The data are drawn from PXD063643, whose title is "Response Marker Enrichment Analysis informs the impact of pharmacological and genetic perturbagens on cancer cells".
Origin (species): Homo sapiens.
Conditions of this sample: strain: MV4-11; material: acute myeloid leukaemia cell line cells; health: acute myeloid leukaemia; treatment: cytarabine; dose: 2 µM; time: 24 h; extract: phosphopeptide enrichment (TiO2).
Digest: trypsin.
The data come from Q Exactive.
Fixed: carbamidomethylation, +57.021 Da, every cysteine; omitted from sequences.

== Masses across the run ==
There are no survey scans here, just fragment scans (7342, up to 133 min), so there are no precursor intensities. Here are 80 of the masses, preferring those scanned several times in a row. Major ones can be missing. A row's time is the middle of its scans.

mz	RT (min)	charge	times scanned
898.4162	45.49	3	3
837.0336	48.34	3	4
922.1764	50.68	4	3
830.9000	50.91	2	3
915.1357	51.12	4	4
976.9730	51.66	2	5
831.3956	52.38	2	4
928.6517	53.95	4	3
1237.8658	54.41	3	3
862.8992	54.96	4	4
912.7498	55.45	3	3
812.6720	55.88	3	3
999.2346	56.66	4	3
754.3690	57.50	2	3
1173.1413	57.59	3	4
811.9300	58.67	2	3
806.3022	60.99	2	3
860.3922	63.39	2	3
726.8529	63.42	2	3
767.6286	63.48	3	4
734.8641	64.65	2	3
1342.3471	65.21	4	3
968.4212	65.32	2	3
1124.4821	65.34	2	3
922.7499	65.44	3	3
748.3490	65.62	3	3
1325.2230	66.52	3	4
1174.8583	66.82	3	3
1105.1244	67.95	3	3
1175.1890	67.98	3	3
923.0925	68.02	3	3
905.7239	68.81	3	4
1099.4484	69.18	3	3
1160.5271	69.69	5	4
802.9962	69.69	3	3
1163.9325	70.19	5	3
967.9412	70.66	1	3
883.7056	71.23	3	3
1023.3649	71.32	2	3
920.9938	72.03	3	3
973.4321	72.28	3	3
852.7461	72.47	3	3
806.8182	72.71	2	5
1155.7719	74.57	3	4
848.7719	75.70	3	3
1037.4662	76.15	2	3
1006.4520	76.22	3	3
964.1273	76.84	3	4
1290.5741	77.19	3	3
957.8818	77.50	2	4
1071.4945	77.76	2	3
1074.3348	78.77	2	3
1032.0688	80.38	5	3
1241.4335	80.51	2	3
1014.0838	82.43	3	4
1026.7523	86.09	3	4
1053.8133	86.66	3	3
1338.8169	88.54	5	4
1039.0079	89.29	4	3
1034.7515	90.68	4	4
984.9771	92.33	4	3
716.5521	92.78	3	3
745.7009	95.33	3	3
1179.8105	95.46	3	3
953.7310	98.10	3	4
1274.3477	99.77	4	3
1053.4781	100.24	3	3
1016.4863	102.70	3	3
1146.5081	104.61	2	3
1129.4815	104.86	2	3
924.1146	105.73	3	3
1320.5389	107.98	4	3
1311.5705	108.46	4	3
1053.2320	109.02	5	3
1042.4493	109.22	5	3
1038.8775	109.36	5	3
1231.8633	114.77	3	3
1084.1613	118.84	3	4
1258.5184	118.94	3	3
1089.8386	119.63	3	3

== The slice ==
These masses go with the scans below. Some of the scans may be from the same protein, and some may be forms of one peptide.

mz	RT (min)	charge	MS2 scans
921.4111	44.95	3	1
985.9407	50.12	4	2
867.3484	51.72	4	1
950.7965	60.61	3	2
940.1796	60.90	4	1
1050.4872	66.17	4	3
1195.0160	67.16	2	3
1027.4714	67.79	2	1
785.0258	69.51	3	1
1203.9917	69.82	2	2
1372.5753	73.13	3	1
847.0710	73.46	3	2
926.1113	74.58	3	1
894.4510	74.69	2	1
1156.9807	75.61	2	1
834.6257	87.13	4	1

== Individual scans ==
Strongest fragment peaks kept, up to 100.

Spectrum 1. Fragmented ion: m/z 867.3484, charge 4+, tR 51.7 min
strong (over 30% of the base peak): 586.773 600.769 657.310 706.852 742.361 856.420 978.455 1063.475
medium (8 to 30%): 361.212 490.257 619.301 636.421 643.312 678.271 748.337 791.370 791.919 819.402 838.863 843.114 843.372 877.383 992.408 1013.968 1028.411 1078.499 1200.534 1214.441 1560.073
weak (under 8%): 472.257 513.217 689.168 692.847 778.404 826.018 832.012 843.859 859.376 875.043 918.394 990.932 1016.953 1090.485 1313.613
Ions assigned: nothing assigned
Top candidate: no peptide assigned

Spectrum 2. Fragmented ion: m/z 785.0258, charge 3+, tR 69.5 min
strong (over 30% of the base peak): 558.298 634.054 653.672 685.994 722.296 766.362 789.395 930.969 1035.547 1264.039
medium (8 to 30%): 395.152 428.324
Ions assigned:
mz,ion
558.298,y5
766.362,y14++
685.994,y19+++
395.152,b4
1035.547,y10-H3PO4
789.395,y16-H3PO4++
930.969,y18-H3PO4++
Top candidate: [-17.0265]-QDAPPWGSGVELTHLGS[+79.9663]PSAQR [tentative]; or [-17.0265]-QDAPPWGSGVELT[+79.9663]HLGSPSAQR [speculative]
The doubt is over which residue is modified.
Source protein: PH and SEC7 domain-containing protein 4 (PSD4, Q8NDX1), if the peptide is right

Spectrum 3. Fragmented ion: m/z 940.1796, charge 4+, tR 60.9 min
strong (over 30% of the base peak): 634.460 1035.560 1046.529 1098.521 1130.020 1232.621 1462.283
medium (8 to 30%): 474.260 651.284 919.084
Ions assigned:
mz,ion
1035.560,y9
1130.020,y19++
1098.521,y28+++
1232.621,y11-H3PO4
Top candidate: EAPS[+79.9663]PLMIHSPQMSQFQSLTHQS[+79.9663]PPQQNVQPK [speculative]; or EAPSPLMIHS[+79.9663]PQMSQFQSLTHQS[+79.9663]PPQQNVQPK [speculative]; or EAPS[+79.9663]PLMIHS[+79.9663]PQMSQFQSLTHQSPPQQNVQPK [speculative]
The doubt is over which residue is modified.
Source protein: Bromodomain-containing protein 4 (BRD4, O60885), if the peptide is right

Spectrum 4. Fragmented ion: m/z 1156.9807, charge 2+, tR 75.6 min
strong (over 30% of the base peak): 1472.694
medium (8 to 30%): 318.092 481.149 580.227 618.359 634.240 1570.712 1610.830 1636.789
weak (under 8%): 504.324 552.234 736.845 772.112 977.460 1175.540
Ions assigned:
mz,ion
504.324,y4
618.359,y5 +N
977.460,y8 +DED
318.092,b3 +DSD
481.149,b4 +Y
580.227,b5 +V
1175.540,y10-H3PO4
1472.694,y13-H3PO4
736.845,y13-H3PO4++
552.234,a5
Top candidate: DSDYVYPSLES[+79.9663]DEDNPIFK [tentative]; or DSDYVYPS[+79.9663]LESDEDNPIFK [tentative]
The doubt is over which residue is modified.
Source protein: Lysine-specific demethylase PHF2 (PHF2, O75151)

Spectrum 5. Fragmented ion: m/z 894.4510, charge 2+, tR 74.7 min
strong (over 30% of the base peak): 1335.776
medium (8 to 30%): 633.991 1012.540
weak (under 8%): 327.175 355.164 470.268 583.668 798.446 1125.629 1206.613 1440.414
Ions assigned:
mz,ion
470.268,y4
798.446,y7 +TNL
1012.540,y9 +DV
1125.629,y10 +I
1335.776,y12 +PL
355.164,b4-H3PO4
Top candidate: DAS[+79.9663]VPLIDVTNLPTPR [good]
Source protein: Exocyst complex component 4 (EXOC4, Q96A65)

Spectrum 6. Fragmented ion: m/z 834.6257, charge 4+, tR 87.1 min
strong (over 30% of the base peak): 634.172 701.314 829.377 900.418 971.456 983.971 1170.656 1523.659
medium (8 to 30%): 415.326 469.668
Ions assigned:
mz,ion
701.314,y7
829.377,y9 +GA
900.418,y10 +A
971.456,y11 +A
1523.659,b30-H2O++
Top candidate: DSLGDFIEHY[+79.9663]AQLGPSSPEQLAAGAEEGGGPR [speculative]; or DSLGDFIEHYAQLGPSS[+79.9663]PEQLAAGAEEGGGPR [speculative]; or DS[+79.9663]LGDFIEHYAQLGPSSPEQLAAGAEEGGGPR [speculative]
The doubt is over which residue is modified.
Source protein: Transcriptional regulator protein Pur-beta (PURB, Q96QR8), if the peptide is right

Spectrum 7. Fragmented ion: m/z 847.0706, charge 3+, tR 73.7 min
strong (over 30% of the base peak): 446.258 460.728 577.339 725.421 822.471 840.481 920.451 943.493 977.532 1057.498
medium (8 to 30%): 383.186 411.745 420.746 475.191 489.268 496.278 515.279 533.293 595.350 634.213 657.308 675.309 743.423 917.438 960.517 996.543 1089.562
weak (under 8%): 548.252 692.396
Ions assigned:
mz,ion
446.258,y4
920.451,y8
460.728,y8++
675.309,b6
917.438,b8 +LE
515.279,y5-H3PO4
725.421,y7-H3PO4
822.471,y8-H3PO4
411.745,y8-H3PO4++
996.543,y10-H3PO4
577.339,b6-H3PO4
657.308,b6-H2O
977.532,b10-H3PO4
1057.498,b10-H2O
Top candidate: T[+79.9663]PSPLVLEGTIEQSSPPLS[+79.9663]PTTK [tentative]; or TPS[+79.9663]PLVLEGTIEQSSPPLS[+79.9663]PTTK [speculative]; or TPS[+79.9663]PLVLEGTIEQSS[+79.9663]PPLSPTTK [speculative]; or T[+79.9663]PSPLVLEGTIEQSS[+79.9663]PPLSPTTK [speculative]
The doubt is over which residue is modified.
Source protein: Lymphocyte-specific protein 1 (LSP1, P33241)

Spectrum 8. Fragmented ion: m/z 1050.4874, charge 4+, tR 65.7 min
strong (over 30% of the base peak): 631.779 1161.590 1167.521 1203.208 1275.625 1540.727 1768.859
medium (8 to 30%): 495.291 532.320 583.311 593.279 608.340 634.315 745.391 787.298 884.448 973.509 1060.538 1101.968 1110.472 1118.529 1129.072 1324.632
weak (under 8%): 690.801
Ions assigned:
mz,ion
608.340,y5
745.391,y6 +H
973.509,y8 +DL
1060.538,y9 +S
1161.590,y10 +T
1324.632,y11 +Y
1540.727,y13 +DT
884.448,y15++ +NL
593.279,b5
1110.472,b19++
495.291,b5-H3PO4
1101.968,b19-NH3++
Top candidate: SKS[+79.9663]PLPPEEEAKDEEEDQTLVNLDTYTSDLHFQVSK [fair]; or S[+79.9663]KSPLPPEEEAKDEEEDQTLVNLDTYTSDLHFQVSK [speculative]
The doubt is over which residue is modified.
Source protein: Heterogeneous nuclear ribonucleoprotein U-like protein 2 (HNRNPUL2, Q1KMD3)

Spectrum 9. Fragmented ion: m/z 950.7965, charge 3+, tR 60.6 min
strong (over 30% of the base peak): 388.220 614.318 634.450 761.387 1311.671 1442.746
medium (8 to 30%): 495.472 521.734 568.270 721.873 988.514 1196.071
Ions assigned:
mz,ion
388.220,y4
614.318,y6 +PE
761.387,y7 +F
988.514,y9 +NL
1311.671,b15-H3PO4
568.270,int PENLN
Top candidate: KVVGS[+79.9663]MPTAGSAGSVPENLNLFPEPGSK [speculative]; or KVVGSMPTAGSAGS[+79.9663]VPENLNLFPEPGSK [speculative]; or KVVGSMPTAGS[+79.9663]AGSVPENLNLFPEPGSK [speculative]; or KVVGSMPT[+79.9663]AGSAGSVPENLNLFPEPGSK [speculative]
The doubt is over which residue is modified.
Source protein: Stromal membrane-associated protein 2 (SMAP2, Q8WU79), if the peptide is right

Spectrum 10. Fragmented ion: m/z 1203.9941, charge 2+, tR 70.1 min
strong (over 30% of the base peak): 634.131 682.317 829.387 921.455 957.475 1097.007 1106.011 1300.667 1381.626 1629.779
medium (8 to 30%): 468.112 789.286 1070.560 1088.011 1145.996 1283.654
Ions assigned:
mz,ion
682.317,y6
829.387,y7 +F
957.475,y8 +K
1070.560,y9 +L
1300.667,y11 +TE
1629.779,y14 +SEI
921.455,y16++ +PD
468.112,b5-H3PO4
Top candidate: SGS[+79.9663]SS[+79.9663]PDSEITELKFPSINHD [speculative]; or SGSS[+79.9663]S[+79.9663]PDSEITELKFPSINHD [speculative]; or S[+79.9663]GSSS[+79.9663]PDSEITELKFPSINHD [speculative]
The doubt is over which residue is modified.
Source protein: CTP synthase 1 (CTPS1, P17812), if the peptide is right

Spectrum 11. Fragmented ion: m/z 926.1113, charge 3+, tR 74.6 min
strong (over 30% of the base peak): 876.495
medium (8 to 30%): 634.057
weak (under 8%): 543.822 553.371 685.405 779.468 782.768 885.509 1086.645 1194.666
Ions assigned:
mz,ion
876.495,y8
1086.645,y10 +IP
543.822,y10++
Top candidate: [+42.0106]-QNSVSVPPKDEGES[+79.9663]NIPSGTIQSRK [speculative]; or [+42.0106]-QNSVS[+79.9663]VPPKDEGESNIPSGTIQSRK [speculative]; or [+42.0106]-QNSVSVPPKDEGESNIPSGTIQS[+79.9663]RK [speculative]; or [+42.0106]-QNS[+79.9663]VSVPPKDEGESNIPSGTIQSRK [speculative]
The doubt is over which residue is modified.
Source protein: Zinc finger protein 438 (ZNF438, Q7Z4V0), if the peptide is right

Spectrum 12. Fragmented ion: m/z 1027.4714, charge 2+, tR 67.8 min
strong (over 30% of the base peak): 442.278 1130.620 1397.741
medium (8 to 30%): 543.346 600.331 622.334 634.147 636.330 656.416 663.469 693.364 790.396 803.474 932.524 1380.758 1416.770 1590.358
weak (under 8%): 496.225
Ions assigned:
mz,ion
442.278,y4
656.416,y6 +LT
803.474,y7 +F
932.524,y8 +E
1130.620,y10 +PT
600.331,y11-H3PO4++
1397.741,y13-H3PO4
Top candidate: DSAPSTPTS[+79.9663]PTEFLTPGLR [fair]; or DSAPSTPT[+79.9663]SPTEFLTPGLR [speculative]
The doubt is over which residue is modified.
Source protein: Sacsin (SACS, Q9NZJ4)

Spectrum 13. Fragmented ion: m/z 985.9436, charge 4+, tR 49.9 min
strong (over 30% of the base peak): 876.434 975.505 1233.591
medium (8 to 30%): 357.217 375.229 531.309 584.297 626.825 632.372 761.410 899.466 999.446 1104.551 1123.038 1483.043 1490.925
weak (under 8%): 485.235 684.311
Ions assigned:
mz,ion
375.229,y3 +EVK
531.309,y5 +GV
632.372,y6 +T
761.410,y7 +E
876.434,y8 +D
975.505,y9 +V
1104.551,y10 +E
1233.591,y11 +E
485.235,b5
584.297,b6 +V
357.217,y3-H2O
Top candidate: VQGEAVSNIQENTQT[+79.9663]PTVQEESEEEEVDETGVEVK [tentative]; or VQGEAVSNIQENTQTPTVQEES[+79.9663]EEEEVDETGVEVK [speculative]; or VQGEAVS[+79.9663]NIQENTQTPTVQEESEEEEVDETGVEVK [speculative]; or VQGEAVSNIQENT[+79.9663]QTPTVQEESEEEEVDETGVEVK [speculative]
The doubt is over which residue is modified.
Source protein: Nascent polypeptide-associated complex subunit alpha (NACA, Q13765), if the peptide is right

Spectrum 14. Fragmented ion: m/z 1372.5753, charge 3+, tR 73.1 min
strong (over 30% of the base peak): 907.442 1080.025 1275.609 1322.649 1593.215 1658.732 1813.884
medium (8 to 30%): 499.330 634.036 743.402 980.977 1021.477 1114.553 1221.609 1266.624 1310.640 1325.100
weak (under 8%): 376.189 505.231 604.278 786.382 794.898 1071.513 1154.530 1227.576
Ions assigned:
mz,ion
499.330,y4
743.402,y6 +ED
1021.477,y8 +YD
1221.609,y10 +SL
1322.649,y11 +T
1813.884,y16
907.442,y16++
980.977,y17++ +F
1080.025,y19++ +PT
1227.576,y21++ +QS[+79.9663]
376.189,b3 +IFD
505.231,b4 +E
1071.513,y19-NH3++
1114.553,y20-H3PO4++
1154.530,y20-H2O++
1275.609,y23-H3PO4++
Top candidate: IFDEVMGCFSDS[+79.9663]PPQS[+79.9663]PTFPEAGHTSLYDEDKVPR [fair]; or IFDEVMGCFS[+79.9663]DSPPQS[+79.9663]PTFPEAGHTSLYDEDKVPR [speculative]
The doubt is over which residue is modified.
Source protein: Acetyl-CoA carboxylase 1 (ACACA, Q13085)

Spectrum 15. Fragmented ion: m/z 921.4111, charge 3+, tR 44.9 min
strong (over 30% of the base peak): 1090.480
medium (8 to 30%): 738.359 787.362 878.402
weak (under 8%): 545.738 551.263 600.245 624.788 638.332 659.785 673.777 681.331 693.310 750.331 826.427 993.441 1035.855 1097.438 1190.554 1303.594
Ions assigned:
mz,ion
693.310,y6
750.331,y7 +G
878.402,y8 +Q
993.441,y9 +D
1090.480,y10 +P
545.738,y10++
1303.594,y12 +NV
638.332,b6
600.245,b10++
673.777,b11++ +F
551.263,b10-H3PO4++
624.788,b11-H3PO4++
681.331,b12-H3PO4++
738.359,b13-H3PO4++
Top candidate: ARPPSEHNT[+79.9663]EFLNVPDQGMAGMQR [tentative]; or ARPPS[+79.9663]EHNTEFLNVPDQGMAGMQR [speculative]
The doubt is over which residue is modified.
Source protein: Unconventional myosin-If (MYO1F, O00160)

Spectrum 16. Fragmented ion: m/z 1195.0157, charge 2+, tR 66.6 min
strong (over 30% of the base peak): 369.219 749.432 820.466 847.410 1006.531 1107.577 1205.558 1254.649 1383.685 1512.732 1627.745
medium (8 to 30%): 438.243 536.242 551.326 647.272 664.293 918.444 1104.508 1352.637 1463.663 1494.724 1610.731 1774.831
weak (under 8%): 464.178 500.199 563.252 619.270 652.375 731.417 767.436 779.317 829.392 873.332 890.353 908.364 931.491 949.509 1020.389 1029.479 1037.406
Ions assigned:
mz,ion
847.410,y7
918.444,y8 +A
1104.508,y10 +GE
1205.558,y11 +T
1352.637,y12 +F
664.293,b6
779.317,b7 +D
908.364,b8 +E
1037.406,b9 +E
438.243,y4-H3PO4
551.326,y5-H3PO4
652.375,y6-H3PO4
749.432,y7-H3PO4
829.392,y7-H2O
820.466,y8-H3PO4
949.509,y9-H3PO4
1029.479,y9-H2O
1006.531,y10-H3PO4
1107.577,y11-H3PO4
1254.649,y12-H3PO4
1383.685,y13-H3PO4
1463.663,y13-H2O
1512.732,y14-H3PO4
1774.831,y16-H3PO4
500.199,b5-NH3
647.272,b6-NH3
890.353,b8-H2O
1020.389,b9-NH3
464.178,int SNFD
Top candidate: TDVSNFDEEFTGEAPTLS[+79.9663]PPR [firm]
Source protein: Serine/threonine-protein kinase N1 (PKN1, Q16512)

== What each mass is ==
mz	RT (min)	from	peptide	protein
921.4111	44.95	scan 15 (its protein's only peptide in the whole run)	ARPPSEHNT[+79.9663]EFLNVPDQGMAGMQR (site uncertain)	MYO1F (rests on one peptide)
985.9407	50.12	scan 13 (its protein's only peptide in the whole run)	VQGEAVSNIQENTQT[+79.9663]PTVQEESEEEEVDETGVEVK (only a guess)	NACA, if the peptide is right (rests on one peptide)
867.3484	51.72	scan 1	unassigned	-
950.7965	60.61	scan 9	KVVGS[+79.9663]MPTAGSAGSVPENLNLFPEPGSK (only a guess)	SMAP2, if the peptide is right
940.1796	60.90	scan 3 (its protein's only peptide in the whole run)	EAPS[+79.9663]PLMIHSPQMSQFQSLTHQS[+79.9663]PPQQNVQPK (only a guess)	BRD4, if the peptide is right (rests on one peptide)
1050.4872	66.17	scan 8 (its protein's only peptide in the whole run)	SKS[+79.9663]PLPPEEEAKDEEEDQTLVNLDTYTSDLHFQVSK (site uncertain)	HNRNPUL2 (rests on one peptide)
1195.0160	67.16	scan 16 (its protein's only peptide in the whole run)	TDVSNFDEEFTGEAPTLS[+79.9663]PPR	PKN1 (rests on one peptide)
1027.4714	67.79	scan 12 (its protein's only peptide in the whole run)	DSAPSTPTS[+79.9663]PTEFLTPGLR (site uncertain)	SACS (rests on one peptide)
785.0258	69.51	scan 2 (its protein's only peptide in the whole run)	[-17.0265]-QDAPPWGSGVELTHLGS[+79.9663]PSAQR (uncertain)	PSD4, if the peptide is right (rests on one peptide)
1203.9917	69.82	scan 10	SGS[+79.9663]SS[+79.9663]PDSEITELKFPSINHD (only a guess)	CTPS1, if the peptide is right
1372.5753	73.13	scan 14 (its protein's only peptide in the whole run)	IFDEVMGCFSDS[+79.9663]PPQS[+79.9663]PTFPEAGHTSLYDEDKVPR (site uncertain)	ACACA (rests on one peptide)
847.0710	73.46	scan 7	T[+79.9663]PSPLVLEGTIEQSSPPLS[+79.9663]PTTK (site uncertain)	LSP1
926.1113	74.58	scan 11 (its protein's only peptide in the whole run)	[+42.0106]-QNSVSVPPKDEGES[+79.9663]NIPSGTIQSRK (only a guess)	ZNF438, if the peptide is right (rests on one peptide)
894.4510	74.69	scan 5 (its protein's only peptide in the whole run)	DAS[+79.9663]VPLIDVTNLPTPR	EXOC4 (rests on one peptide)
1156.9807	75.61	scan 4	DSDYVYPSLES[+79.9663]DEDNPIFK (site uncertain)	PHF2
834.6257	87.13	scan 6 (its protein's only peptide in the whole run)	DSLGDFIEHY[+79.9663]AQLGPSSPEQLAAGAEEGGGPR (only a guess)	PURB, if the peptide is right (rests on one peptide)